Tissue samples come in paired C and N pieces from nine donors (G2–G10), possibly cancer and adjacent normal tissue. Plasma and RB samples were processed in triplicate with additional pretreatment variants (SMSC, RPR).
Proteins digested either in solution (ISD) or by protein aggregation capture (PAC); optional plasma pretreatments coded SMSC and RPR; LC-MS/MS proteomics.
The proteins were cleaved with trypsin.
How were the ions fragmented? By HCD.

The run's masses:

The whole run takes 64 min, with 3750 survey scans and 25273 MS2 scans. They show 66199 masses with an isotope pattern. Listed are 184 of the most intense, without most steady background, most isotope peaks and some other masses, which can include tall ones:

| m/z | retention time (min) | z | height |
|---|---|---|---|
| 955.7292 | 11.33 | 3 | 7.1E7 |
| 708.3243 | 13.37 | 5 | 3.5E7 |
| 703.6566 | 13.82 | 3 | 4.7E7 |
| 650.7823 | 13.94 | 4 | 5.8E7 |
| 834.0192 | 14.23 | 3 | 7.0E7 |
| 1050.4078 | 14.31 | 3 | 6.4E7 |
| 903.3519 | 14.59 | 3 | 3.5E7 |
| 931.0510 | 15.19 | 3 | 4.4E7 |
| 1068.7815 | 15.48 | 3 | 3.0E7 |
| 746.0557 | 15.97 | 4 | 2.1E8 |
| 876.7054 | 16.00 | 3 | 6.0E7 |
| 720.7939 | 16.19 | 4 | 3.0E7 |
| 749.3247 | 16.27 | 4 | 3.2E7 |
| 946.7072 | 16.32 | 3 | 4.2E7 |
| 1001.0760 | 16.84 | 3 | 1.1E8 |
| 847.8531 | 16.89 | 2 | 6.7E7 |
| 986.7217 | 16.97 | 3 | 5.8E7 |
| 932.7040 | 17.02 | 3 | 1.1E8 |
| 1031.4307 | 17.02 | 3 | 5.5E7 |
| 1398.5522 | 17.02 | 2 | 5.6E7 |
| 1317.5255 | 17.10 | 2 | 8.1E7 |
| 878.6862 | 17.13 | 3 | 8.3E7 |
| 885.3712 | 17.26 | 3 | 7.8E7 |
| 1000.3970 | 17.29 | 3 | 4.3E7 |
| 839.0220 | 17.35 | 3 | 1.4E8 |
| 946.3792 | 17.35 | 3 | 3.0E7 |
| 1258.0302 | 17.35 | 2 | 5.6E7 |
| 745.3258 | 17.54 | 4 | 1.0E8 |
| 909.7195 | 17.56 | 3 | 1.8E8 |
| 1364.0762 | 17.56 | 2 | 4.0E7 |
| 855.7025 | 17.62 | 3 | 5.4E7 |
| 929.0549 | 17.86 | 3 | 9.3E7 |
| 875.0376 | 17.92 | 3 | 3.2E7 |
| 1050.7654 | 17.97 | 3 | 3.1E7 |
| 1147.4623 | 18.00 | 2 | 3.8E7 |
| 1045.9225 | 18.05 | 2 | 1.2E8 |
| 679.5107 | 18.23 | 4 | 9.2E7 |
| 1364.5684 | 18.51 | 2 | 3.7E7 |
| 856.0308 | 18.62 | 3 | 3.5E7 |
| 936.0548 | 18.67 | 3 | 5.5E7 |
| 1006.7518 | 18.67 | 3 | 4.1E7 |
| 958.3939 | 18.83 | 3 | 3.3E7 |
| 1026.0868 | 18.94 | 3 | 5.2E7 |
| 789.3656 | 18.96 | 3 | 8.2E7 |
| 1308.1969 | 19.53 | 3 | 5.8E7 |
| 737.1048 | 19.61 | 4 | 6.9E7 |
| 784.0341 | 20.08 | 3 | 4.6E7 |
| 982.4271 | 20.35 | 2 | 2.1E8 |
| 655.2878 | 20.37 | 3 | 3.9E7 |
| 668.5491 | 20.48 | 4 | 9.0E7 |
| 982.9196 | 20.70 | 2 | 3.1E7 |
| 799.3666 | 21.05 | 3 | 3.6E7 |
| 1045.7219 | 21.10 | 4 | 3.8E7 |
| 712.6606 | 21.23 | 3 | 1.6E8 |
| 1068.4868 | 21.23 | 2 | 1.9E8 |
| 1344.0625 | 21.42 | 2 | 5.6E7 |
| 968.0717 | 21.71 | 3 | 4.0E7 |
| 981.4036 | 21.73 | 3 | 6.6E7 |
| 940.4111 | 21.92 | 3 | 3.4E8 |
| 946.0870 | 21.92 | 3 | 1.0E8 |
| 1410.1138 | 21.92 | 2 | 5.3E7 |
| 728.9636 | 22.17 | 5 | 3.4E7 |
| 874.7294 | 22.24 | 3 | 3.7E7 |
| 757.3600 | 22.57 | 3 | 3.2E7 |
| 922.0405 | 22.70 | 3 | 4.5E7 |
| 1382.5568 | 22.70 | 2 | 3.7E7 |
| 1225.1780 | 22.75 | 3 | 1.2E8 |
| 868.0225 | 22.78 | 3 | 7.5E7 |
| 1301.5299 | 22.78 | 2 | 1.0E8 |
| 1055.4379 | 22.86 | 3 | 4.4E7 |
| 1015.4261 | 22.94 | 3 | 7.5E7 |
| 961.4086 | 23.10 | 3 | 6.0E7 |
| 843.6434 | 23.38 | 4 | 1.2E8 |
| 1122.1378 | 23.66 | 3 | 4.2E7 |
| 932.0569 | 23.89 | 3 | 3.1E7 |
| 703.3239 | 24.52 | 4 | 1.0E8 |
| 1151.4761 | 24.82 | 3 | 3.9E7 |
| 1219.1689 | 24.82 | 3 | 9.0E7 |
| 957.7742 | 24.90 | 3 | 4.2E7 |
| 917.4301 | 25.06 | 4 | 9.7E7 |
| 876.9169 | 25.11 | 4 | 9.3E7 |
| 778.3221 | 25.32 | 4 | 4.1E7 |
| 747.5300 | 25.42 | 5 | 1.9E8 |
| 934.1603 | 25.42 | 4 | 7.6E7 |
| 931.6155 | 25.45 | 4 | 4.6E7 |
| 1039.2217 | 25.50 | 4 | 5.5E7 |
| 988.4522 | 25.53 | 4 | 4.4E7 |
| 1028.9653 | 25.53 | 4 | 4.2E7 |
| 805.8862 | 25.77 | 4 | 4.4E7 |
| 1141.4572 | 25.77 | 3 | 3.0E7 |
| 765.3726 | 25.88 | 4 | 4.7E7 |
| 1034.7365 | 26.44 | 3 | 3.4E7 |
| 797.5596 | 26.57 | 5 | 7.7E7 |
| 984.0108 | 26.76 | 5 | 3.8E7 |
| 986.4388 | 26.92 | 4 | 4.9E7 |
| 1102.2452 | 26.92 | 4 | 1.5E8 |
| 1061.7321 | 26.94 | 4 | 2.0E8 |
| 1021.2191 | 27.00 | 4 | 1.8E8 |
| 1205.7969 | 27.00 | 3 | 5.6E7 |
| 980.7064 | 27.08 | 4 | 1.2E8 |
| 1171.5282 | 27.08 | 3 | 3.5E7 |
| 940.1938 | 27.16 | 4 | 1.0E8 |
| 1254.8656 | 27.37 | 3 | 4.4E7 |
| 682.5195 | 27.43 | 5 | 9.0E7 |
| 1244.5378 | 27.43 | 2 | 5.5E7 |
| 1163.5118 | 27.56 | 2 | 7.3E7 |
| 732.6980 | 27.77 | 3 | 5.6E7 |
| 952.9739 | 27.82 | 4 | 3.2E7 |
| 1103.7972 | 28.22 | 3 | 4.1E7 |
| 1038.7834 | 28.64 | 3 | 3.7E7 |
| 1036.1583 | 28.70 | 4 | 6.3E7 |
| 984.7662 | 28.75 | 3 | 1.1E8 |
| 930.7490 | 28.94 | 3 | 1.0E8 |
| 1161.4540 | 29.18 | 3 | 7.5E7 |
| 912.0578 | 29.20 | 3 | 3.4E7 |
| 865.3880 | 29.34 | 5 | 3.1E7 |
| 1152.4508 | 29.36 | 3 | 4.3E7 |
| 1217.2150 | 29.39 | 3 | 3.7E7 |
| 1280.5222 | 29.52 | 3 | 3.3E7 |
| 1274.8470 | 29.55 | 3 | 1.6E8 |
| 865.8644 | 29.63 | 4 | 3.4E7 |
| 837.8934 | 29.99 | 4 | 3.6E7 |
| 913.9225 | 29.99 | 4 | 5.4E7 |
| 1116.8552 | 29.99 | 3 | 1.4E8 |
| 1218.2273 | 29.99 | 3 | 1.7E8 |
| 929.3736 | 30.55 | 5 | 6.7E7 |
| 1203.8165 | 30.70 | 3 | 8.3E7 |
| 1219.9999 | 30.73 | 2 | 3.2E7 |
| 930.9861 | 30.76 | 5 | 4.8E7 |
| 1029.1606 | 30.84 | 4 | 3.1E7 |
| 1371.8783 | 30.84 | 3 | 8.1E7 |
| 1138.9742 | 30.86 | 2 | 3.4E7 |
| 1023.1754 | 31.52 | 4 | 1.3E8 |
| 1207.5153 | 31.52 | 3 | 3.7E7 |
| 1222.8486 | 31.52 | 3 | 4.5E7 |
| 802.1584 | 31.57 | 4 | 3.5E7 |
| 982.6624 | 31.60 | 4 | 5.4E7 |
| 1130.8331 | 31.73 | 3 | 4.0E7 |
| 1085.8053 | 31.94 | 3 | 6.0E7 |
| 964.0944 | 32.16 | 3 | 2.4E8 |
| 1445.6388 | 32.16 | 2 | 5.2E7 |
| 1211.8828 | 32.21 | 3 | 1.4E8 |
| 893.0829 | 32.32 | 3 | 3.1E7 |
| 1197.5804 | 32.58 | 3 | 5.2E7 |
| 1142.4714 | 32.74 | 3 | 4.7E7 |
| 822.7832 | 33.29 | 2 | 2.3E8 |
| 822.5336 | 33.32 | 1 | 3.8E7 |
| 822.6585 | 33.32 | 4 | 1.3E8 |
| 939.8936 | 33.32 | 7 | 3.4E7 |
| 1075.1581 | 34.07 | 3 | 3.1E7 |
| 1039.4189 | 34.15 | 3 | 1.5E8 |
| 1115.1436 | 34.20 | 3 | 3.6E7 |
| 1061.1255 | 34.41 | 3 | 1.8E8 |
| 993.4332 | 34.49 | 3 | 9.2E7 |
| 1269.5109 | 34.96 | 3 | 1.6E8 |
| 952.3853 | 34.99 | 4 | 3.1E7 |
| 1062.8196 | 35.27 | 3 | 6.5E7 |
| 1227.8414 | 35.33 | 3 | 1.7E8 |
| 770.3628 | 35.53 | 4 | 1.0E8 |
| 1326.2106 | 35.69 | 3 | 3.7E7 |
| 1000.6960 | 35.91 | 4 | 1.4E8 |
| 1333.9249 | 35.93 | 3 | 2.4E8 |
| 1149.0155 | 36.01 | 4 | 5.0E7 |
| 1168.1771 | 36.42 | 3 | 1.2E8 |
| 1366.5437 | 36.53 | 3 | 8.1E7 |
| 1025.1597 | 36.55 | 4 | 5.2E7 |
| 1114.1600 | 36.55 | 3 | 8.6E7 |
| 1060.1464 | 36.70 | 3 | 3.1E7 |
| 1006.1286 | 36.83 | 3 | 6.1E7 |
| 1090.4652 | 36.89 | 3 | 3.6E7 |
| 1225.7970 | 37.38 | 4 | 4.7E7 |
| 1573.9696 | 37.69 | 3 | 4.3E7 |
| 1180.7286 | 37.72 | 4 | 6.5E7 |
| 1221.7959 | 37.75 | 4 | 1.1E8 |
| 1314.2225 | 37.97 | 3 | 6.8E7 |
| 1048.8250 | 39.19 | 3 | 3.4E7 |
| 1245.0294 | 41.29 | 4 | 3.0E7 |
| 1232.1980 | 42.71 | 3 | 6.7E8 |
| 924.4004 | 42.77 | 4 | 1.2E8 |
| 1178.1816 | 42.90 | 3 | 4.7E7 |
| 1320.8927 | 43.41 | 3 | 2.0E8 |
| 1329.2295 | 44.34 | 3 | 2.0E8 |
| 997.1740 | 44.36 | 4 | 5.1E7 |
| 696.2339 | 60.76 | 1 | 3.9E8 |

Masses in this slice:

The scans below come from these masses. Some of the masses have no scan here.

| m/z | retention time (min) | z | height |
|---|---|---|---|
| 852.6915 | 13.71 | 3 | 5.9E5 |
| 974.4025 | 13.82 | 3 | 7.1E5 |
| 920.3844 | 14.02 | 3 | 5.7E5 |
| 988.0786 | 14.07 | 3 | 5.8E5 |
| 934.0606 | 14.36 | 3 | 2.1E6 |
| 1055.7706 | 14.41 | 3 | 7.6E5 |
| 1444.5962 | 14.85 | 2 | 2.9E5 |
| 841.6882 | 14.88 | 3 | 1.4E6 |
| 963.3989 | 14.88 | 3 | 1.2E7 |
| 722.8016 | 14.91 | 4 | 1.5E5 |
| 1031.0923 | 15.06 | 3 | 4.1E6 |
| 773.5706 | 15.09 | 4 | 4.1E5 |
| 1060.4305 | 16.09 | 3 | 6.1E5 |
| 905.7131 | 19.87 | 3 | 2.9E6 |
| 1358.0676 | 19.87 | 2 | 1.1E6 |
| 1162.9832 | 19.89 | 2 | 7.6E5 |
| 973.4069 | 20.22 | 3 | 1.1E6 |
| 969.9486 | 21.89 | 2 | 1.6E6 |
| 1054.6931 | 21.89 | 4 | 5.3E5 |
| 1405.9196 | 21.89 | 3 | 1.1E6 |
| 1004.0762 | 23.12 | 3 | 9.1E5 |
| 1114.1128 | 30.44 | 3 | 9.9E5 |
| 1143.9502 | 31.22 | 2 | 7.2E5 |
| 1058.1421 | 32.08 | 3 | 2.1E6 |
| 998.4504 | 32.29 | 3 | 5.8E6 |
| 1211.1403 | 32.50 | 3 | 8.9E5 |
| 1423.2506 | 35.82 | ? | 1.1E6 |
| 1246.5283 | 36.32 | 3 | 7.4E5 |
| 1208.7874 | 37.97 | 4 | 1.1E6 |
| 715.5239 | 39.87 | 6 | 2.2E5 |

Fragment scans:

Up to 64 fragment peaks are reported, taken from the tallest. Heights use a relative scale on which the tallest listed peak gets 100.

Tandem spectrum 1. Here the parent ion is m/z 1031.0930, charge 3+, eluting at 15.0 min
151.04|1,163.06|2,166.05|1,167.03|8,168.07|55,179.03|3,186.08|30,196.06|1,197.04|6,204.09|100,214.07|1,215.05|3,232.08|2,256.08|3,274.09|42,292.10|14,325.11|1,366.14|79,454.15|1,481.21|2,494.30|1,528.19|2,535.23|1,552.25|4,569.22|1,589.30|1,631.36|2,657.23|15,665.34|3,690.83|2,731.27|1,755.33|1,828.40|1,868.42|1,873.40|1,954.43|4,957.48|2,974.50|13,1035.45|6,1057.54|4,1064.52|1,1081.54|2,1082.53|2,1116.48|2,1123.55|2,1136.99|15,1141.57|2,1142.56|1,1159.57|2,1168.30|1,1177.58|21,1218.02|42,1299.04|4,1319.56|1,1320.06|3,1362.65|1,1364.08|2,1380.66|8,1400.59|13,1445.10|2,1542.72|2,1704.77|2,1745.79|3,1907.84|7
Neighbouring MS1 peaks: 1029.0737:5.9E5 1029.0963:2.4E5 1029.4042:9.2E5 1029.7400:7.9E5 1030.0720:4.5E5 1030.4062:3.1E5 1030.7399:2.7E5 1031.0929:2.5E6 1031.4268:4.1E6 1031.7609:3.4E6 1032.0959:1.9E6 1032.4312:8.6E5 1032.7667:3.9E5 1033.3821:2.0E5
First choice: N[Glycan:HexNAc5Hex5NeuAc1]QTHAIYK, probability 0.90
What each peak is: 204.09 (HexNAc oxonium), 366.14 (HexHexNAc oxonium), 168.07 (HexNAc-2H2O oxonium), 274.09 (NeuAc-H2O oxonium), 186.08 (HexNAc-H2O oxonium), 1177.58 (Y1), 657.23 (HexHexNAcNeuAc oxonium), 292.10 (NeuAc oxonium), 974.50 (Y0), 1380.66 (Y2), 552.25 (b5), 665.34 (b6), 528.19 (Hex2HexNAc oxonium), 690.83 (Y2 2+), 1704.77 (Y4), 1542.72 (Y3), 481.21 (b4), 631.36 (y5), 828.40 (b7), 535.23 (b5-NH3), 494.30 (y4), 589.30 (Y1 2+)

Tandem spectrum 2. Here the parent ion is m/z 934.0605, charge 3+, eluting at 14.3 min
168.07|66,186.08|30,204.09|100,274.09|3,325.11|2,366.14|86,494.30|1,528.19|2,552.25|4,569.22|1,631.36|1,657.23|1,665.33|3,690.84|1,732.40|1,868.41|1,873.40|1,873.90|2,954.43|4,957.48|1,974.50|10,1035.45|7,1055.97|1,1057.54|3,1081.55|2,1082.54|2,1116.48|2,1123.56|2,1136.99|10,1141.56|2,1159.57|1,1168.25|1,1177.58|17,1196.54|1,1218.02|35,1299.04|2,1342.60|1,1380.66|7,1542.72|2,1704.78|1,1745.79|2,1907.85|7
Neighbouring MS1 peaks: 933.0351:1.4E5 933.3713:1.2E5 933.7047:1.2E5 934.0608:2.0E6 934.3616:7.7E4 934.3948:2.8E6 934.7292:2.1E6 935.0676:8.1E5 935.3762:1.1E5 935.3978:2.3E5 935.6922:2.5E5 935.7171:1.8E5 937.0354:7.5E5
First choice: N[Glycan:HexNAc5Hex5]QTHAIYK, probability 0.90
What each peak is: 204.09 (HexNAc oxonium), 366.14 (HexHexNAc oxonium), 168.07 (HexNAc-2H2O oxonium), 186.08 (HexNAc-H2O oxonium), 1177.58 (Y1), 974.50 (Y0), 1380.66 (Y2), 552.25 (b5), 665.33 (b6), 528.19 (Hex2HexNAc oxonium), 1542.72 (Y3), 631.36 (y5), 732.40 (y6), 690.84 (Y2 2+), 1704.78 (Y4), 494.30 (y4)

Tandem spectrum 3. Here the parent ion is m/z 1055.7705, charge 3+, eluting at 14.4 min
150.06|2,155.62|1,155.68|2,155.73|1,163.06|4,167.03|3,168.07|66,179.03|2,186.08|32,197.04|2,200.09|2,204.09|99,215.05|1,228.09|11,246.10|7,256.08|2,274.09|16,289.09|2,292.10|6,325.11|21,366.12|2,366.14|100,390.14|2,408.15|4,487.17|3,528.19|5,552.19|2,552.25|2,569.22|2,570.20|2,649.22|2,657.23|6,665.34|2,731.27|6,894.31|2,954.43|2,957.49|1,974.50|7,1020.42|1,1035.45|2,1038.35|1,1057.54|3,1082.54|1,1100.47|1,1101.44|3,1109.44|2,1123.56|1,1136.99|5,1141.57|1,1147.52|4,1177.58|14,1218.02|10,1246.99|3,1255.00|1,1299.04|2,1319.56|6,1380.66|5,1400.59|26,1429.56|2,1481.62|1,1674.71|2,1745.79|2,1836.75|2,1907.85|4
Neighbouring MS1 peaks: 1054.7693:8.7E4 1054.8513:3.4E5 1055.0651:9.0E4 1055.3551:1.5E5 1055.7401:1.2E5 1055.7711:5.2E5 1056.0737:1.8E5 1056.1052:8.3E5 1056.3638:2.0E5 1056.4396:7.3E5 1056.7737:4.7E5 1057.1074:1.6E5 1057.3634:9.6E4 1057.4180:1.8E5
First choice: NQTHAIYK carrying about 2191 Da of N-glycan of unsettled composition, probability 0.90
What each peak is: 366.14 (HexHexNAc oxonium), 204.09 (HexNAc oxonium), 168.07 (HexNAc-2H2O oxonium), 186.08 (HexNAc-H2O oxonium), 1177.58 (Y1), 974.50 (Y0), 528.19 (Hex2HexNAc oxonium), 1380.66 (Y2), 552.25 (b5), 665.34 (b6)

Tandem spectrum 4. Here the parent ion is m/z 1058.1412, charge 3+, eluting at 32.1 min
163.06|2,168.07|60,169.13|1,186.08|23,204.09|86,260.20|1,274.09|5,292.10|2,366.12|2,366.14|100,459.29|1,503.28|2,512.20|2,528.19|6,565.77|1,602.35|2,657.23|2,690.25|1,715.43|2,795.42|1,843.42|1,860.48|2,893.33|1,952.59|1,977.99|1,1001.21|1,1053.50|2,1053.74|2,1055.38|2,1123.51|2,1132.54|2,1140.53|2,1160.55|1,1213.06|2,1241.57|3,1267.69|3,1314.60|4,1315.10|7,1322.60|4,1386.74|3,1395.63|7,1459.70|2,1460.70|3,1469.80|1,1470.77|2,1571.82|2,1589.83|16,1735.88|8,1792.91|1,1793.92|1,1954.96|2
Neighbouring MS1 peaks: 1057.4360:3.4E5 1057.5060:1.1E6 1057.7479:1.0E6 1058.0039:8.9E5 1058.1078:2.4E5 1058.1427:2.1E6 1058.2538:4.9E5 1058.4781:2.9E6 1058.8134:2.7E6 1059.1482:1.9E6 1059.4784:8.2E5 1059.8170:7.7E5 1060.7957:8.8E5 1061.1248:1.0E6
First choice: EVNDTLLVNELK carrying about 1785 Da of N-glycan of unsettled composition, taking the precursor as the M+1 isotope peak, probability 0.90
What each peak is: 366.14 (HexHexNAc oxonium), 204.09 (HexNAc oxonium), 168.07 (HexNAc-2H2O oxonium), 186.08 (HexNAc-H2O oxonium), 1589.83 (Y1), 528.19 (Hex2HexNAc oxonium), 1386.74 (Y0), 503.28 (y4), 1954.96 (Y3), 602.35 (y5), 715.43 (y6), 1793.92 (Y2 iso1), 795.42 (Y1 2+), 260.20 (y2), 1792.91 (Y2), 977.99 (Y3 2+)

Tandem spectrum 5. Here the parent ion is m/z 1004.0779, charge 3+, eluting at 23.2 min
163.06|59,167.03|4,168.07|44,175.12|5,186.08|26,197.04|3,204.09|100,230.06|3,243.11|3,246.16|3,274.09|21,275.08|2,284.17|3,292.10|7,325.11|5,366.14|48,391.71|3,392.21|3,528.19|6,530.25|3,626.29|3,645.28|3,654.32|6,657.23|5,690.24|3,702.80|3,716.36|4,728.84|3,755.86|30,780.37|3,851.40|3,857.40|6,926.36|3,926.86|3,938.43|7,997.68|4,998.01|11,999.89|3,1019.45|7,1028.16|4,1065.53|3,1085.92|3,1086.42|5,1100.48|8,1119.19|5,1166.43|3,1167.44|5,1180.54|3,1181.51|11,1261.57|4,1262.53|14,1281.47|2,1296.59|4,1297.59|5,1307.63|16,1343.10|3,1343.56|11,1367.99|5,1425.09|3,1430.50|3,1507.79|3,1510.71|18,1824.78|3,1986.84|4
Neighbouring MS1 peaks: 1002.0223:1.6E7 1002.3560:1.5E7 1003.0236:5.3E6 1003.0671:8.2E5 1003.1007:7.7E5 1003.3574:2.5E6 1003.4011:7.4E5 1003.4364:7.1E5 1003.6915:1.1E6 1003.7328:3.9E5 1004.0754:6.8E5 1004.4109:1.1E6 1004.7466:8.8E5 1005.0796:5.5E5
First choice: NQTLAGEYFHK plus an N-glycan near 1703 Da; its composition is open, probability 0.90
What each peak is: 204.09 (HexNAc oxonium), 366.14 (HexHexNAc oxonium), 168.07 (HexNAc-2H2O oxonium), 755.86 (Y1 2+), 186.08 (HexNAc-H2O oxonium), 1510.71 (Y1), 1307.63 (Y0), 1100.48 (Y5 2+), 1019.45 (Y4 2+), 938.43 (Y3 2+), 857.40 (Y2 2+), 654.32 (Y0 2+), 528.19 (Hex2HexNAc oxonium), 1065.53 (y9), 851.40 (y7), 780.37 (y6), 243.11 (b2), 284.17 (y2)

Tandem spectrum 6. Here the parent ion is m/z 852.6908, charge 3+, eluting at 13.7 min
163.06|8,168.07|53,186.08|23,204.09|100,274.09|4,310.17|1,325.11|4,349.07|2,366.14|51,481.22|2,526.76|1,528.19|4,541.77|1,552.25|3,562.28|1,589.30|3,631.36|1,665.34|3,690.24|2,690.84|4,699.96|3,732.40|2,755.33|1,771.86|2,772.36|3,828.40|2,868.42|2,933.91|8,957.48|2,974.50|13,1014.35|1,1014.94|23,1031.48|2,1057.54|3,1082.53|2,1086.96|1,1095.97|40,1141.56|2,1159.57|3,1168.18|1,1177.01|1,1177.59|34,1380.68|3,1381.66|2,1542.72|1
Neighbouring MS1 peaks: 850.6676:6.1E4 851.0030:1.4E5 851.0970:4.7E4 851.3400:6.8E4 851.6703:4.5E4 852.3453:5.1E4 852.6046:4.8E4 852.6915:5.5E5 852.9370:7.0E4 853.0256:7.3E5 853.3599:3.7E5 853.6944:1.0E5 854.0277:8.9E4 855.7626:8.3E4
First choice: N[Glycan:HexNAc3Hex6]QTHAIYK, probability 0.90
What each peak is: 204.09 (HexNAc oxonium), 168.07 (HexNAc-2H2O oxonium), 366.14 (HexHexNAc oxonium), 1177.59 (Y1), 186.08 (HexNAc-H2O oxonium), 974.50 (Y0), 933.91 (Y5 2+), 690.84 (Y2 2+), 528.19 (Hex2HexNAc oxonium), 665.34 (b6), 1380.68 (Y2), 589.30 (Y1 2+), 552.25 (b5), 772.36 (Y3 2+ iso1), 732.40 (y6), 771.86 (Y3 2+), 481.22 (b4), 828.40 (b7), 1542.72 (Y3), 310.17 (y2), 631.36 (y5)

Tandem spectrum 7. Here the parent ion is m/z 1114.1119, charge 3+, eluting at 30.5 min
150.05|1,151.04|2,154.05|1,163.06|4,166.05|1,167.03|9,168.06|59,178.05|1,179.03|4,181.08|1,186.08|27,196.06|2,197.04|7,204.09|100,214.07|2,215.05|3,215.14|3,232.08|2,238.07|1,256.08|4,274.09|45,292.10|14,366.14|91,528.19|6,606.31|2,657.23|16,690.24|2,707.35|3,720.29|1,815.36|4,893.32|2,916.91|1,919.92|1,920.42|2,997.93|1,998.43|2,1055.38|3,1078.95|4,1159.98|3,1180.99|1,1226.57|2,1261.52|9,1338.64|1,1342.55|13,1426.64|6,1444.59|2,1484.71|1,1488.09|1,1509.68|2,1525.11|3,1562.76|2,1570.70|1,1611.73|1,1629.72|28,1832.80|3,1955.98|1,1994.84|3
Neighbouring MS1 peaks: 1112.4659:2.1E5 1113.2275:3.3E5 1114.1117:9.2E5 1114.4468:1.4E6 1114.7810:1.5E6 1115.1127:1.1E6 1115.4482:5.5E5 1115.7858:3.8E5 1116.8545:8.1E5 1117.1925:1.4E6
First choice: unidentified

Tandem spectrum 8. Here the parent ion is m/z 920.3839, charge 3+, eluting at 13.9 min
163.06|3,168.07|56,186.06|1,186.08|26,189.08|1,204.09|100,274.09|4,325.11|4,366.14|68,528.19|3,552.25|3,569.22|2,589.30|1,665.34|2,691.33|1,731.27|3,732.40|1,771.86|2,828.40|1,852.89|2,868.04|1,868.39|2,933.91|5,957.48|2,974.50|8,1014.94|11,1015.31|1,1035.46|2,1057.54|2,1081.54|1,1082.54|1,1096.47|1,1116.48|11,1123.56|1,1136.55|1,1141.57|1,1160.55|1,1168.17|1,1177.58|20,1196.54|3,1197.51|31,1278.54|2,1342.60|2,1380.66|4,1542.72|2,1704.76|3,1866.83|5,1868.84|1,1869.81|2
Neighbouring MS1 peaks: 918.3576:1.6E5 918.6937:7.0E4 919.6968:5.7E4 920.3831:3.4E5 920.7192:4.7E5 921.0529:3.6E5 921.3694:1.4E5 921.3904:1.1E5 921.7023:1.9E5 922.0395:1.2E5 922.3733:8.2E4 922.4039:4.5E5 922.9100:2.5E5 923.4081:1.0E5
First choice: N[Glycan:HexNAc4Hex6]QTHAIYK, probability 0.90
What each peak is: 204.09 (HexNAc oxonium), 366.14 (HexHexNAc oxonium), 168.07 (HexNAc-2H2O oxonium), 186.08 (HexNAc-H2O oxonium), 1177.58 (Y1), 974.50 (Y0), 933.91 (Y5 2+), 1866.83 (Y5), 1380.66 (Y2), 552.25 (b5), 1704.76 (Y4), 528.19 (Hex2HexNAc oxonium), 1542.72 (Y3), 665.34 (b6), 771.86 (Y3 2+), 852.89 (Y4 2+), 732.40 (y6), 589.30 (Y1 2+), 828.40 (b7)

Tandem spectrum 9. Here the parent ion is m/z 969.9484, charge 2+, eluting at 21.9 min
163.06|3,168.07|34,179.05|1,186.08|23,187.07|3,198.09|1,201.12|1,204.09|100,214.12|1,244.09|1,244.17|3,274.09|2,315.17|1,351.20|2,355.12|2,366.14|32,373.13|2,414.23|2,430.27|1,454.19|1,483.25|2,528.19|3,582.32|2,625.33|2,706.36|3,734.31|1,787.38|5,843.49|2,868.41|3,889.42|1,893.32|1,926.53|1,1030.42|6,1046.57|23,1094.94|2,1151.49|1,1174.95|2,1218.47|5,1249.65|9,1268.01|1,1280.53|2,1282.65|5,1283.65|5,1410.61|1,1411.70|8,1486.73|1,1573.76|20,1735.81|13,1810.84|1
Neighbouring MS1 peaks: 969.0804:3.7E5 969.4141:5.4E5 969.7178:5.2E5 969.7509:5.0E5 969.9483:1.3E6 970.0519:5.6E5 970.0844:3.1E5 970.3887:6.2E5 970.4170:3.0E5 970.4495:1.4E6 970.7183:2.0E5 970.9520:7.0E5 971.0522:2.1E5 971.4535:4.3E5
First choice: TVN[Glycan:HexNAc3Hex3]VSVPK, probability 0.90
What each peak is: 204.09 (HexNAc oxonium), 168.07 (HexNAc-2H2O oxonium), 366.14 (HexHexNAc oxonium), 186.08 (HexNAc-H2O oxonium), 1046.57 (Y1), 1573.76 (Y4), 1735.81 (Y5), 1249.65 (Y2), 1411.70 (Y3), 787.38 (Y4 2+), 706.36 (Y3 2+), 244.17 (y2), 868.41 (Y5 2+), 528.19 (Hex2HexNAc oxonium), 843.49 (Y0), 625.33 (Y2 2+), 483.25 (b5-H2O), 582.32 (b6-H2O), 414.23 (b4), 214.12 (VN internal), 315.17 (b3), 430.27 (y4), 201.12 (b2)

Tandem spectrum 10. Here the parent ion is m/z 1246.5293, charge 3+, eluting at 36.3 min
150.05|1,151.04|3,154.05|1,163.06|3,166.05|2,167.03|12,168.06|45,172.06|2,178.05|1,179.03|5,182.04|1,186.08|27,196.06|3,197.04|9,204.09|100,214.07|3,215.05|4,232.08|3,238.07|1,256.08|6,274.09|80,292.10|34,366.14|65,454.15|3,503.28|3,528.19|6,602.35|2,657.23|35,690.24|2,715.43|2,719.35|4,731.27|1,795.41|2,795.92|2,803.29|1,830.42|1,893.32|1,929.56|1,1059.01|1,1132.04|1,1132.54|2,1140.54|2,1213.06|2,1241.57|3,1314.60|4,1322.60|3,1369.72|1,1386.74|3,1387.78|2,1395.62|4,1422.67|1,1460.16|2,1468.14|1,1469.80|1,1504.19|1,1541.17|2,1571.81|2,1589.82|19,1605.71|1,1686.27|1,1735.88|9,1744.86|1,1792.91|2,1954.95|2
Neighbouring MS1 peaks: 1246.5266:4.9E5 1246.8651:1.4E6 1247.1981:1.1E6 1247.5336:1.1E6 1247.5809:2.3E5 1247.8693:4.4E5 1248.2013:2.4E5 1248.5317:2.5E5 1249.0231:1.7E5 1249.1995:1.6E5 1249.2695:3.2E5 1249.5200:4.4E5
First choice: EVN[Glycan:HexNAc4Hex5Fuc1NeuAc2]DTLLVNELK, probability 0.90
What each peak is: 204.09 (HexNAc oxonium), 274.09 (NeuAc-H2O oxonium), 366.14 (HexHexNAc oxonium), 168.06 (HexNAc-2H2O oxonium), 657.23 (HexHexNAcNeuAc oxonium), 292.10 (NeuAc oxonium), 186.08 (HexNAc-H2O oxonium), 1589.82 (Y1), 1735.88 (Y1+Fuc), 528.19 (Hex2HexNAc oxonium), 1386.74 (Y0), 503.28 (y4), 602.35 (y5), 1954.95 (Y3), 715.43 (y6), 1792.91 (Y2), 795.92 (Y1 2+ iso1), 795.41 (Y1 2+), 929.56 (y8), 1059.01 (Y4 2+)

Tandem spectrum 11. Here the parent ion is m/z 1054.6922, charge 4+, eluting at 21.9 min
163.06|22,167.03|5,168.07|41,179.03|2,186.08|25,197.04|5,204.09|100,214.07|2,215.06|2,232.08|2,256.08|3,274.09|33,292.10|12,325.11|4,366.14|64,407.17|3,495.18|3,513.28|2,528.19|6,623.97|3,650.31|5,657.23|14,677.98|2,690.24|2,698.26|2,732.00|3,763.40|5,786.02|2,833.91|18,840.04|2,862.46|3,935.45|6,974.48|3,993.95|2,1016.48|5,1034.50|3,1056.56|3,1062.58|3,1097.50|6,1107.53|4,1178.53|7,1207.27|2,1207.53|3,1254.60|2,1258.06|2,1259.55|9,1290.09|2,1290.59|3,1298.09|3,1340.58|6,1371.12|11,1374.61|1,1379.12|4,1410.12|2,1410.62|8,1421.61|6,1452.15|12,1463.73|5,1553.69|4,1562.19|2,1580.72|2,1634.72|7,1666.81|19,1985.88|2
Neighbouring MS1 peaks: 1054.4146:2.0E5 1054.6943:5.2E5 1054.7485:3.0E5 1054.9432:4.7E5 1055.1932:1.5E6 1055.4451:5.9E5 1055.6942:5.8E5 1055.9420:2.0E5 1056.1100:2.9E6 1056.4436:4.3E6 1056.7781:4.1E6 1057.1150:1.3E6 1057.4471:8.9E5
First choice: SENASLVLSSSNQK carrying about 2750 Da of N-glycan of unsettled composition, taking the precursor as the M+2 isotope peak, probability 0.90
What each peak is: 204.09 (HexNAc oxonium), 366.14 (HexHexNAc oxonium), 168.07 (HexNAc-2H2O oxonium), 186.08 (HexNAc-H2O oxonium), 1666.81 (Y1), 833.91 (Y1 2+), 1178.53 (Y5 2+), 935.45 (Y2 2+), 528.19 (Hex2HexNAc oxonium), 1097.50 (Y4 2+), 1463.73 (Y0), 1016.48 (Y3 2+), 650.31 (y6), 763.40 (y7), 862.46 (y8), 732.00 (Y4 3+), 623.97 (Y2 3+), 1062.58 (y10), 786.02 (Y5 3+), 677.98 (Y3 3+)

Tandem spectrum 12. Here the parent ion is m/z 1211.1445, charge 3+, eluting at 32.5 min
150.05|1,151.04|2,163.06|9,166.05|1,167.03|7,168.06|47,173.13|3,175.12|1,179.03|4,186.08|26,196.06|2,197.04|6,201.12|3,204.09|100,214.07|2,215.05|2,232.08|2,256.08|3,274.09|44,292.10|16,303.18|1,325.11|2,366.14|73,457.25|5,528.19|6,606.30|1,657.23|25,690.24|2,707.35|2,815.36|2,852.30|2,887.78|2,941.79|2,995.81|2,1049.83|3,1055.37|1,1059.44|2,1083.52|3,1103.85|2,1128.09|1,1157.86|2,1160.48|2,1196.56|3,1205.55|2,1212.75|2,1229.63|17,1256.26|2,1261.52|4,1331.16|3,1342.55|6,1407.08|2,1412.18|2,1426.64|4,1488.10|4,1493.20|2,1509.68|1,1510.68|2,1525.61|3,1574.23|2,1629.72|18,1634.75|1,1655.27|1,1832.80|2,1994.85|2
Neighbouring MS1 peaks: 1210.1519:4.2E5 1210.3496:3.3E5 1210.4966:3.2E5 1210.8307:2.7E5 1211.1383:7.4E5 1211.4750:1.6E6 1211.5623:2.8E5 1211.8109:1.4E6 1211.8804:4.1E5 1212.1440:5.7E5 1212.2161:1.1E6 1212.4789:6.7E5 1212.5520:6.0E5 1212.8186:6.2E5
First choice: no peptide assigned

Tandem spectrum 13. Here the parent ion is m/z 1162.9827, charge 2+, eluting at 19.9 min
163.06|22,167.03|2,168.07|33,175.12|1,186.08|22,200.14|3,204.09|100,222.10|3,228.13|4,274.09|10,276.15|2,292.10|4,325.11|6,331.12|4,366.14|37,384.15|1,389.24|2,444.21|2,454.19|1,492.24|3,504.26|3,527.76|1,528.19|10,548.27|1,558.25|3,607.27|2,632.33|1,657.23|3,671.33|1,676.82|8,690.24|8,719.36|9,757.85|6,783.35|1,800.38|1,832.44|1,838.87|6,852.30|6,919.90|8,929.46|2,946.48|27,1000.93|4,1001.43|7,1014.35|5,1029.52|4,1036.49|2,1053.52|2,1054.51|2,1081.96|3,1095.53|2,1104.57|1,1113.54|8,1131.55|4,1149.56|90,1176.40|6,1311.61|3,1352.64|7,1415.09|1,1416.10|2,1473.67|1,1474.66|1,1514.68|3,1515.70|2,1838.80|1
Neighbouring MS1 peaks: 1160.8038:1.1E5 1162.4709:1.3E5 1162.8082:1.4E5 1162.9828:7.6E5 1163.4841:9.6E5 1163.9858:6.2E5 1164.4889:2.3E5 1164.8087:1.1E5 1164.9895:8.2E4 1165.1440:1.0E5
First choice: NISQDLEK plus an N-glycan near 1378 Da; its composition is open, probability 0.90
What each peak is: 204.09 (HexNAc oxonium), 1149.56 (Y1), 366.14 (HexHexNAc oxonium), 168.07 (HexNAc-2H2O oxonium), 946.48 (Y0), 186.08 (HexNAc-H2O oxonium), 528.19 (Hex2HexNAc oxonium), 719.36 (y6), 676.82 (Y2 2+), 919.90 (Y5 2+), 1352.64 (Y2), 838.87 (Y4 2+), 757.85 (Y3 2+), 331.12 (SQD internal), 228.13 (b2), 200.14 (a2), 504.26 (y4), 558.25 (b5), 389.24 (y3), 444.21 (ISQD internal), 276.15 (y2), 800.38 (b7), 1838.80 (Y5), 783.35 (b7-NH3), 671.33 (b6), 832.44 (y7), 632.33 (y5)

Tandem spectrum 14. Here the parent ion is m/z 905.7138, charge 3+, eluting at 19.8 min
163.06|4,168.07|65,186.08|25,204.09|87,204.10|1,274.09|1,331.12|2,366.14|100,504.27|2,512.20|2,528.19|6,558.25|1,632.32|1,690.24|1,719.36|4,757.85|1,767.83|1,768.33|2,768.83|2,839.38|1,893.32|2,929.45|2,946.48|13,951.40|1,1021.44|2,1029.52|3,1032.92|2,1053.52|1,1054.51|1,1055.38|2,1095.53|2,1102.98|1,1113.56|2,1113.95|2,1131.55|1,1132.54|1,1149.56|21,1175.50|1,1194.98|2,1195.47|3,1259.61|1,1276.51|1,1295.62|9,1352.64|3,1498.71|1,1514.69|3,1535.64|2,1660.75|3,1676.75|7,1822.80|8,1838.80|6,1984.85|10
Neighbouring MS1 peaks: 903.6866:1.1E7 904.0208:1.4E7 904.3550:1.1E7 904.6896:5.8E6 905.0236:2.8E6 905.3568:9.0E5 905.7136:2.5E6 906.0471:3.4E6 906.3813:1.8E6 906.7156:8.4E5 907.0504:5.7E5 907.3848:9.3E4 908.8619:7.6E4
First choice: N[Glycan:HexNAc4Hex5Fuc1]ISQDLEK, probability 0.90
What each peak is: 366.14 (HexHexNAc oxonium), 204.09 (HexNAc oxonium), 168.07 (HexNAc-2H2O oxonium), 186.08 (HexNAc-H2O oxonium), 1149.56 (Y1), 946.48 (Y0), 1295.62 (Y1+Fuc), 1676.75 (Y4), 528.19 (Hex2HexNAc oxonium), 1838.80 (Y5), 719.36 (y6), 1514.69 (Y3), 1352.64 (Y2), 331.12 (SQD internal), 512.20 (HexHexNAcFuc oxonium), 504.27 (y4), 1498.71 (Y2+Fuc), 757.85 (Y3 2+), 558.25 (b5), 632.32 (y5)

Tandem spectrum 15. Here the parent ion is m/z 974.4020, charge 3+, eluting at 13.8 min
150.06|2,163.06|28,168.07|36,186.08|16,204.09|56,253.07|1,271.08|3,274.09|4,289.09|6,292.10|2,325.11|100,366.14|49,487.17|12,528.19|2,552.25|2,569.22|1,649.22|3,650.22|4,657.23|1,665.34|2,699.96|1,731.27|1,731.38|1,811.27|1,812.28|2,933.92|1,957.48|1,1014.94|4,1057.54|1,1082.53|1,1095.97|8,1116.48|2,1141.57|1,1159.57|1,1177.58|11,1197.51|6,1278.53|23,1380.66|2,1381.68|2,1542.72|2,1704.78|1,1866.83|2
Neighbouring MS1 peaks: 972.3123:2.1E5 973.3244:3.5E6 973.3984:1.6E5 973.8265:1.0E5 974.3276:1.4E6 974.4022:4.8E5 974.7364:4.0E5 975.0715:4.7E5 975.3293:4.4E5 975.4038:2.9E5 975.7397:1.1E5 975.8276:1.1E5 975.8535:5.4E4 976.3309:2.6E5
First choice: NQTHAIYK carrying about 1947 Da of N-glycan of unsettled composition, probability 0.90
What each peak is: 204.09 (HexNAc oxonium), 366.14 (HexHexNAc oxonium), 168.07 (HexNAc-2H2O oxonium), 186.08 (HexNAc-H2O oxonium), 1177.58 (Y1), 1381.68 (Y2 iso1), 552.25 (b5), 665.34 (b6), 528.19 (Hex2HexNAc oxonium), 1542.72 (Y3), 1866.83 (Y5), 1380.66 (Y2), 933.92 (Y5 2+), 1704.78 (Y4)

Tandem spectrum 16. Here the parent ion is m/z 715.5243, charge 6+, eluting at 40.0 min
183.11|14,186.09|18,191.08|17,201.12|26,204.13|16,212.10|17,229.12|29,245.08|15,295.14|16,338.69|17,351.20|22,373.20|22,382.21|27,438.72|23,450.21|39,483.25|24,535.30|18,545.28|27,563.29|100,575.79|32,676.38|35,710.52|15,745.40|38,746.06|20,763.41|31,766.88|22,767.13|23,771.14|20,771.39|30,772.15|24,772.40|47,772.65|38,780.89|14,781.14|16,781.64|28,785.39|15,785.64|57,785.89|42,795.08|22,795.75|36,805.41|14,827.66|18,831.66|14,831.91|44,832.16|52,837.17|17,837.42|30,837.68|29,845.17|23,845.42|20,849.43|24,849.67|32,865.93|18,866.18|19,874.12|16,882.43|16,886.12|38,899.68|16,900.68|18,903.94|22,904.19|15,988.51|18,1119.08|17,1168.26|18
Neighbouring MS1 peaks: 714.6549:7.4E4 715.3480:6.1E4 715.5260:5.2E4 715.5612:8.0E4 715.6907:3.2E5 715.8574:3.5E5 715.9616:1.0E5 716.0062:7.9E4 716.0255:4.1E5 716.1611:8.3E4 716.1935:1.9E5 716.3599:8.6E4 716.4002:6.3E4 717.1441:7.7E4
First choice: HTGPGILSMANAGPNTNGSQFFIC[Carbamidomethyl]TAKTEWLDGKHVVFGK, probability 0.90
What each peak is: 563.29 (b6), 450.21 (b5), 745.40 (b8-H2O), 676.38 (b7), 575.79 (b12 2+), 763.41 (b8), 545.28 (b6-H2O), 382.21 (b8 2+), 483.25 (b10 2+), 438.72 (b9-H2O 2+), 373.20 (b8-H2O 2+), 795.08 (y20 3+), 351.20 (y3), 746.06 (y19 3+), 988.51 (y17 2+), 535.30 (a6), 338.69 (b7 2+), 212.10 (GPG internal), 204.13 (y2)

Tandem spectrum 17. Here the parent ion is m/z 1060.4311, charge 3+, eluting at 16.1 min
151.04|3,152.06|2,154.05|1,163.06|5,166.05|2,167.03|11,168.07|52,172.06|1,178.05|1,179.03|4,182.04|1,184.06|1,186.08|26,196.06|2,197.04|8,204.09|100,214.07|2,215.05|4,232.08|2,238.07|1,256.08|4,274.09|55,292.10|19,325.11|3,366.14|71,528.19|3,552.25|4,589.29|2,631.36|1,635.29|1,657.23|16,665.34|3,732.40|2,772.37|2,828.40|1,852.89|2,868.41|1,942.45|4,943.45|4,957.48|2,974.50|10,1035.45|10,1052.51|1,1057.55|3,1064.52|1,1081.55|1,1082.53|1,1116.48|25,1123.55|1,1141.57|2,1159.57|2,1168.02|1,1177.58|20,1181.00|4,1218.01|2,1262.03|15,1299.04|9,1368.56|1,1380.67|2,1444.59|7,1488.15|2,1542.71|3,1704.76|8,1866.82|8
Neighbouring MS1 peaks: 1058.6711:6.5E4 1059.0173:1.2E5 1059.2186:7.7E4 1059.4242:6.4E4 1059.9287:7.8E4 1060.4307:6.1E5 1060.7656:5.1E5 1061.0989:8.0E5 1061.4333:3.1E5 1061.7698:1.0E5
First choice: N[Glycan:HexNAc4Hex5NeuAc2]QTHAIYK, probability 0.90
What each peak is: 204.09 (HexNAc oxonium), 366.14 (HexHexNAc oxonium), 274.09 (NeuAc-H2O oxonium), 168.07 (HexNAc-2H2O oxonium), 186.08 (HexNAc-H2O oxonium), 1177.58 (Y1), 292.10 (NeuAc oxonium), 657.23 (HexHexNAcNeuAc oxonium), 974.50 (Y0), 1704.76 (Y4), 1866.82 (Y5), 552.25 (b5), 528.19 (Hex2HexNAc oxonium), 665.34 (b6), 1542.71 (Y3), 1380.67 (Y2), 852.89 (Y4 2+), 589.29 (Y1 2+), 732.40 (y6), 631.36 (y5), 828.40 (b7)

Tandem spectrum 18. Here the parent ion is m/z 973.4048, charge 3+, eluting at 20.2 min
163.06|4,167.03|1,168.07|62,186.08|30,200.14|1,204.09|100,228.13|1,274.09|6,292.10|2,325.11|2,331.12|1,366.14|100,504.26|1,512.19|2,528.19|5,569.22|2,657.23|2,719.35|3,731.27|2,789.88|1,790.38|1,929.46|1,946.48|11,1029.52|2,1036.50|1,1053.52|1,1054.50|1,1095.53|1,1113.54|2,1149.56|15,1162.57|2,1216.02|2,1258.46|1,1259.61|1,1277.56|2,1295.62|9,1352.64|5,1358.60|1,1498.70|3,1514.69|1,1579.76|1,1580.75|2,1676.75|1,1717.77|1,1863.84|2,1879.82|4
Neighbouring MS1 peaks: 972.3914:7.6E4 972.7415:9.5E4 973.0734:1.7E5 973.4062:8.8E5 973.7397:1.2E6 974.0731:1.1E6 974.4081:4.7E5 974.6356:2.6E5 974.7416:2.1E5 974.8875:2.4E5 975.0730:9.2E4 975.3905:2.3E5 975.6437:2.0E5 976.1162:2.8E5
First choice: NISQDLEK carrying about 1972 Da of N-glycan of unsettled composition, probability 0.90
What each peak is: 204.09 (HexNAc oxonium), 366.14 (HexHexNAc oxonium), 168.07 (HexNAc-2H2O oxonium), 186.08 (HexNAc-H2O oxonium), 1149.56 (Y1), 946.48 (Y0), 1295.62 (Y1+Fuc), 1352.64 (Y2), 528.19 (Hex2HexNAc oxonium), 719.35 (y6), 1498.70 (Y2+Fuc), 512.19 (HexHexNAcFuc oxonium), 1514.69 (Y3), 1676.75 (Y4), 331.12 (SQD internal), 504.26 (y4), 200.14 (a2), 228.13 (b2)

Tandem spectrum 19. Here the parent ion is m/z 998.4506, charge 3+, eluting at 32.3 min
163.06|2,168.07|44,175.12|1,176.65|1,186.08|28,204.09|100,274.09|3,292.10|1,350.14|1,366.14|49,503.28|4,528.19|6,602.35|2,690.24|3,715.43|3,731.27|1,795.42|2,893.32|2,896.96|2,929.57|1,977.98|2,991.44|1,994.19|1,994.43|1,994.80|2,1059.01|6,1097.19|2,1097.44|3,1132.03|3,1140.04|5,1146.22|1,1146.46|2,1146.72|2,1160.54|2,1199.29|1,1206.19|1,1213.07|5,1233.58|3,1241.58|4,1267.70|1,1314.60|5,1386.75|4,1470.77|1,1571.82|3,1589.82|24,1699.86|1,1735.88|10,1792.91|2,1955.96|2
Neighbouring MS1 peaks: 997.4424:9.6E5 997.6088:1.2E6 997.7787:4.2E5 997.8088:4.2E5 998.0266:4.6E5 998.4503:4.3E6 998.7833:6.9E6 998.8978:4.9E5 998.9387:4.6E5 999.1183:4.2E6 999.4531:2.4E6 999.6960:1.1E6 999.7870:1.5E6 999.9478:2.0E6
First choice: EVNDTLLVNELK with an N-glycan of about 1607 Da, composition not settled, probability 0.90
What each peak is: 204.09 (HexNAc oxonium), 366.14 (HexHexNAc oxonium), 168.07 (HexNAc-2H2O oxonium), 186.08 (HexNAc-H2O oxonium), 1589.82 (Y1), 1735.88 (Y1+Fuc), 528.19 (Hex2HexNAc oxonium), 1059.01 (Y4 2+), 1140.04 (Y5 2+), 503.28 (y4), 1386.75 (Y0), 715.43 (y6), 896.96 (Y2 2+), 977.98 (Y3 2+), 602.35 (y5), 1792.91 (Y2), 795.42 (Y1 2+), 929.57 (y8)

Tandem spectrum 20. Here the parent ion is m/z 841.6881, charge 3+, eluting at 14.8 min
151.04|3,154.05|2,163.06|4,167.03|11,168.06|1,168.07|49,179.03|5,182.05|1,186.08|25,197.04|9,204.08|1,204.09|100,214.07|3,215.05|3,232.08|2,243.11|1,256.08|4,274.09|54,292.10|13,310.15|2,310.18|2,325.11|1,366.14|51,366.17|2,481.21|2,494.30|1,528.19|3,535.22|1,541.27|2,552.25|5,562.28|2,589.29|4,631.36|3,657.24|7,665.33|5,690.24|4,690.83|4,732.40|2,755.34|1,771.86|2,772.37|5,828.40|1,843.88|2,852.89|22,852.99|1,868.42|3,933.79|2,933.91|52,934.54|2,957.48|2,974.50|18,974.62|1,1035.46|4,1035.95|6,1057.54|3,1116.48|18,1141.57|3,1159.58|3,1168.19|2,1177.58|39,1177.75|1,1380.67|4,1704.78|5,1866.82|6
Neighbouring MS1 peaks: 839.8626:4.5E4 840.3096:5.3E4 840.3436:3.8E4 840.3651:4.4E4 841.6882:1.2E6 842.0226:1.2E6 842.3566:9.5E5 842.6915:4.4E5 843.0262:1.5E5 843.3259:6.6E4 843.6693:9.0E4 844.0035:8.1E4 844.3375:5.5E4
First choice: N[Glycan:HexNAc3Hex4NeuAc1]QTHAIYK, probability 0.90
What each peak is: 204.09 (HexNAc oxonium), 274.09 (NeuAc-H2O oxonium), 933.91 (Y5 2+), 366.14 (HexHexNAc oxonium), 168.07 (HexNAc-2H2O oxonium), 1177.58 (Y1), 186.08 (HexNAc-H2O oxonium), 852.89 (Y4 2+), 974.50 (Y0), 292.10 (NeuAc oxonium), 657.24 (HexHexNAcNeuAc oxonium), 1866.82 (Y5), 1704.78 (Y4), 552.25 (b5), 665.33 (b6), 1380.67 (Y2), 589.29 (Y1 2+), 690.83 (Y2 2+), 528.19 (Hex2HexNAc oxonium), 631.36 (y5), 481.21 (b4), 771.86 (Y3 2+), 732.40 (y6), 310.15 (THA internal), 310.18 (y2), 243.11 (b2), 535.22 (b5-NH3), 494.30 (y4), 828.40 (b7)

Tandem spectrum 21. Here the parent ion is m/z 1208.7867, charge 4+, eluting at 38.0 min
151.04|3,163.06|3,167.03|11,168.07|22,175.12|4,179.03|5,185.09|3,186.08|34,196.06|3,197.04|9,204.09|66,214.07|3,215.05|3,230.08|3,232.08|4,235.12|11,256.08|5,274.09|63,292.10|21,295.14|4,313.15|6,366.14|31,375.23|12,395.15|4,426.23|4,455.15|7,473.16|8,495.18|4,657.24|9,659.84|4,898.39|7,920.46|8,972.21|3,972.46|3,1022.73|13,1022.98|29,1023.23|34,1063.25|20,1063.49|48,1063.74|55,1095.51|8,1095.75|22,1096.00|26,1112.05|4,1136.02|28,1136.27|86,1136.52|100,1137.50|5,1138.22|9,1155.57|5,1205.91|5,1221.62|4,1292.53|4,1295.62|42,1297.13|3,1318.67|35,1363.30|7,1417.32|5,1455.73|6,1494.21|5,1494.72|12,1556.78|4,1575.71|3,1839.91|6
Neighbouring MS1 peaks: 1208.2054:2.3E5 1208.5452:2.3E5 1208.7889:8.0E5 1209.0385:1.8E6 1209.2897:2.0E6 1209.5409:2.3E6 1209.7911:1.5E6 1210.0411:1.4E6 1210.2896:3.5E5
First choice: unassigned

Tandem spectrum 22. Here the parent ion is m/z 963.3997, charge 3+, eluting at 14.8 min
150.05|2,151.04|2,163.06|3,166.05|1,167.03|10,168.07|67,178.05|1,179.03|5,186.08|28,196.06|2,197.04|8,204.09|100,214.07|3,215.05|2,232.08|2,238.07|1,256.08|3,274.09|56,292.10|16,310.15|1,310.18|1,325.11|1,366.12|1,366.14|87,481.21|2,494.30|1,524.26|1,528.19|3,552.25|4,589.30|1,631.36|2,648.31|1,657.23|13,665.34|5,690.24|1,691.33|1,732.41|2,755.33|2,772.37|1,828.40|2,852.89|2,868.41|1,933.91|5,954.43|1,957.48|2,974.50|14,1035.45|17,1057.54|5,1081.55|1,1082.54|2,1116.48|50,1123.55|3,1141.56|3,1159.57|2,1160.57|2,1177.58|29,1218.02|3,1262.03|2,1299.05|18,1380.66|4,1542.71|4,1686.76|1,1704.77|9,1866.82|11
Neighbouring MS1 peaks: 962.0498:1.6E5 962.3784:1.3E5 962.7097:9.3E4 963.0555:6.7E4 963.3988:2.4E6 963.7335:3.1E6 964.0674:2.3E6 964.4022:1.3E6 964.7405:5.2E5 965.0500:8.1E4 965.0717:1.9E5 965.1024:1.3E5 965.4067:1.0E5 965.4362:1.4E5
First choice: N[Glycan:HexNAc4Hex5NeuAc1]QTHAIYK, probability 0.90
What each peak is: 204.09 (HexNAc oxonium), 366.14 (HexHexNAc oxonium), 168.07 (HexNAc-2H2O oxonium), 274.09 (NeuAc-H2O oxonium), 1177.58 (Y1), 186.08 (HexNAc-H2O oxonium), 292.10 (NeuAc oxonium), 974.50 (Y0), 657.23 (HexHexNAcNeuAc oxonium), 1866.82 (Y5), 1704.77 (Y4), 665.34 (b6), 933.91 (Y5 2+), 552.25 (b5), 1542.71 (Y3), 1380.66 (Y2), 528.19 (Hex2HexNAc oxonium), 828.40 (b7), 852.89 (Y4 2+), 481.21 (b4), 732.41 (y6), 631.36 (y5), 524.26 (a5), 494.30 (y4), 310.18 (y2), 310.15 (THA internal), 648.31 (b6-NH3), 589.30 (Y1 2+)

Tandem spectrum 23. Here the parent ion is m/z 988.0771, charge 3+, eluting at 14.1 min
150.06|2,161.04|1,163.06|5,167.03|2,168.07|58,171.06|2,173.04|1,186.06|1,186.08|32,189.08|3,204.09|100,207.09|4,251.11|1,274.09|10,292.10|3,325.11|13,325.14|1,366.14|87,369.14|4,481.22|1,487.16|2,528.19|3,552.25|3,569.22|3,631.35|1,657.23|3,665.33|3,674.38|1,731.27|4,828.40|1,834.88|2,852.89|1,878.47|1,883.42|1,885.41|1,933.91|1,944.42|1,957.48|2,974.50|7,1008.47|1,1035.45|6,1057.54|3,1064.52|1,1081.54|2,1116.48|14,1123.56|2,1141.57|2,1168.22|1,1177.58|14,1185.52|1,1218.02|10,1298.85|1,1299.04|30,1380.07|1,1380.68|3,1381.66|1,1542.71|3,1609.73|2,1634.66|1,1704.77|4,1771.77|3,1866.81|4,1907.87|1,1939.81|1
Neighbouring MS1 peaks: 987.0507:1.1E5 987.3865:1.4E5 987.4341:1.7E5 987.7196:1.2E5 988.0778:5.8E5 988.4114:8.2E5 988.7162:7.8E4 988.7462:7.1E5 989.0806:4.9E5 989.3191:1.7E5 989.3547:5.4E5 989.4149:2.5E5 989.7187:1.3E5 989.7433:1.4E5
First choice: NQTHAIYK, glycosylated (about 1988 Da of glycan, composition uncertain), probability 0.90
What each peak is: 204.09 (HexNAc oxonium), 366.14 (HexHexNAc oxonium), 168.07 (HexNAc-2H2O oxonium), 186.08 (HexNAc-H2O oxonium), 1177.58 (Y1), 974.50 (Y0), 1866.81 (Y5), 1704.77 (Y4), 528.19 (Hex2HexNAc oxonium), 552.25 (b5), 1542.71 (Y3), 665.33 (b6), 631.35 (y5), 852.89 (Y4 2+), 933.91 (Y5 2+), 828.40 (b7), 481.22 (b4)

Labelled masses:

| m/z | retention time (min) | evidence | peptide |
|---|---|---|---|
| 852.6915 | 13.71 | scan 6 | N[Glycan:HexNAc3Hex6]QTHAIYK |
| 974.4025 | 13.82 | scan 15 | NQTHAIYK carrying about 1947 Da of N-glycan of unsettled composition |
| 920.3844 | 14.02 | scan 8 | N[Glycan:HexNAc4Hex6]QTHAIYK |
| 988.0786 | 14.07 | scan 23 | NQTHAIYK plus an N-glycan near 1988 Da; its composition is open |
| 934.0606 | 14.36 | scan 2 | N[Glycan:HexNAc5Hex5]QTHAIYK |
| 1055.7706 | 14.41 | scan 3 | NQTHAIYK with an N-glycan of about 2191 Da, composition not settled |
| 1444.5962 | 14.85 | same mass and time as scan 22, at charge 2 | N[Glycan:HexNAc4Hex5NeuAc1]QTHAIYK |
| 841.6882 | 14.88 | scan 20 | N[Glycan:HexNAc3Hex4NeuAc1]QTHAIYK |
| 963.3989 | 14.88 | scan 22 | N[Glycan:HexNAc4Hex5NeuAc1]QTHAIYK |
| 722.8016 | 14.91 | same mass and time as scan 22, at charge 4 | N[Glycan:HexNAc4Hex5NeuAc1]QTHAIYK |
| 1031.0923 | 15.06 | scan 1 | N[Glycan:HexNAc5Hex5NeuAc1]QTHAIYK |
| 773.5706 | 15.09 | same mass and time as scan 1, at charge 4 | N[Glycan:HexNAc5Hex5NeuAc1]QTHAIYK |
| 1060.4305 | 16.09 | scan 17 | N[Glycan:HexNAc4Hex5NeuAc2]QTHAIYK |
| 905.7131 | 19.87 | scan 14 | N[Glycan:HexNAc4Hex5Fuc1]ISQDLEK |
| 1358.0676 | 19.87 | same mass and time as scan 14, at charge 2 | N[Glycan:HexNAc4Hex5Fuc1]ISQDLEK |
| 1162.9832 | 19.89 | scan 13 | NISQDLEK, glycosylated (about 1378 Da of glycan, composition uncertain) |
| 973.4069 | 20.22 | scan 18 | NISQDLEK, glycosylated (about 1972 Da of glycan, composition uncertain) |
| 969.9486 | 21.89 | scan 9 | TVN[Glycan:HexNAc3Hex3]VSVPK |
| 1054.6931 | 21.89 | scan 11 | SENASLVLSSSNQK, glycosylated (about 2750 Da of glycan, composition uncertain), taking the precursor as the M+2 isotope peak |
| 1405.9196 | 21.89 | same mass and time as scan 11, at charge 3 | SENASLVLSSSNQK plus an N-glycan near 2750 Da; its composition is open, taking the precursor as the M+2 isotope peak |
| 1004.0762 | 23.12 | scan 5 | NQTLAGEYFHK with an N-glycan of about 1703 Da, composition not settled |
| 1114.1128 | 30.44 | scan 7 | unknown |
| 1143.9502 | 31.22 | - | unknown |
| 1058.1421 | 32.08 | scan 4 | EVNDTLLVNELK plus an N-glycan near 1785 Da; its composition is open, taking the precursor as the M+1 isotope peak |
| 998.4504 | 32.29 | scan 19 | EVNDTLLVNELK carrying about 1607 Da of N-glycan of unsettled composition |
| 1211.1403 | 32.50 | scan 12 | unknown |
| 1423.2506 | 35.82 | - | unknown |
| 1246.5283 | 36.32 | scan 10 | EVN[Glycan:HexNAc4Hex5Fuc1NeuAc2]DTLLVNELK |
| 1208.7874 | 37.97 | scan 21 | unknown |
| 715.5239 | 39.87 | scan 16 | HTGPGILSMANAGPNTNGSQFFIC[Carbamidomethyl]TAKTEWLDGKHVVFGK |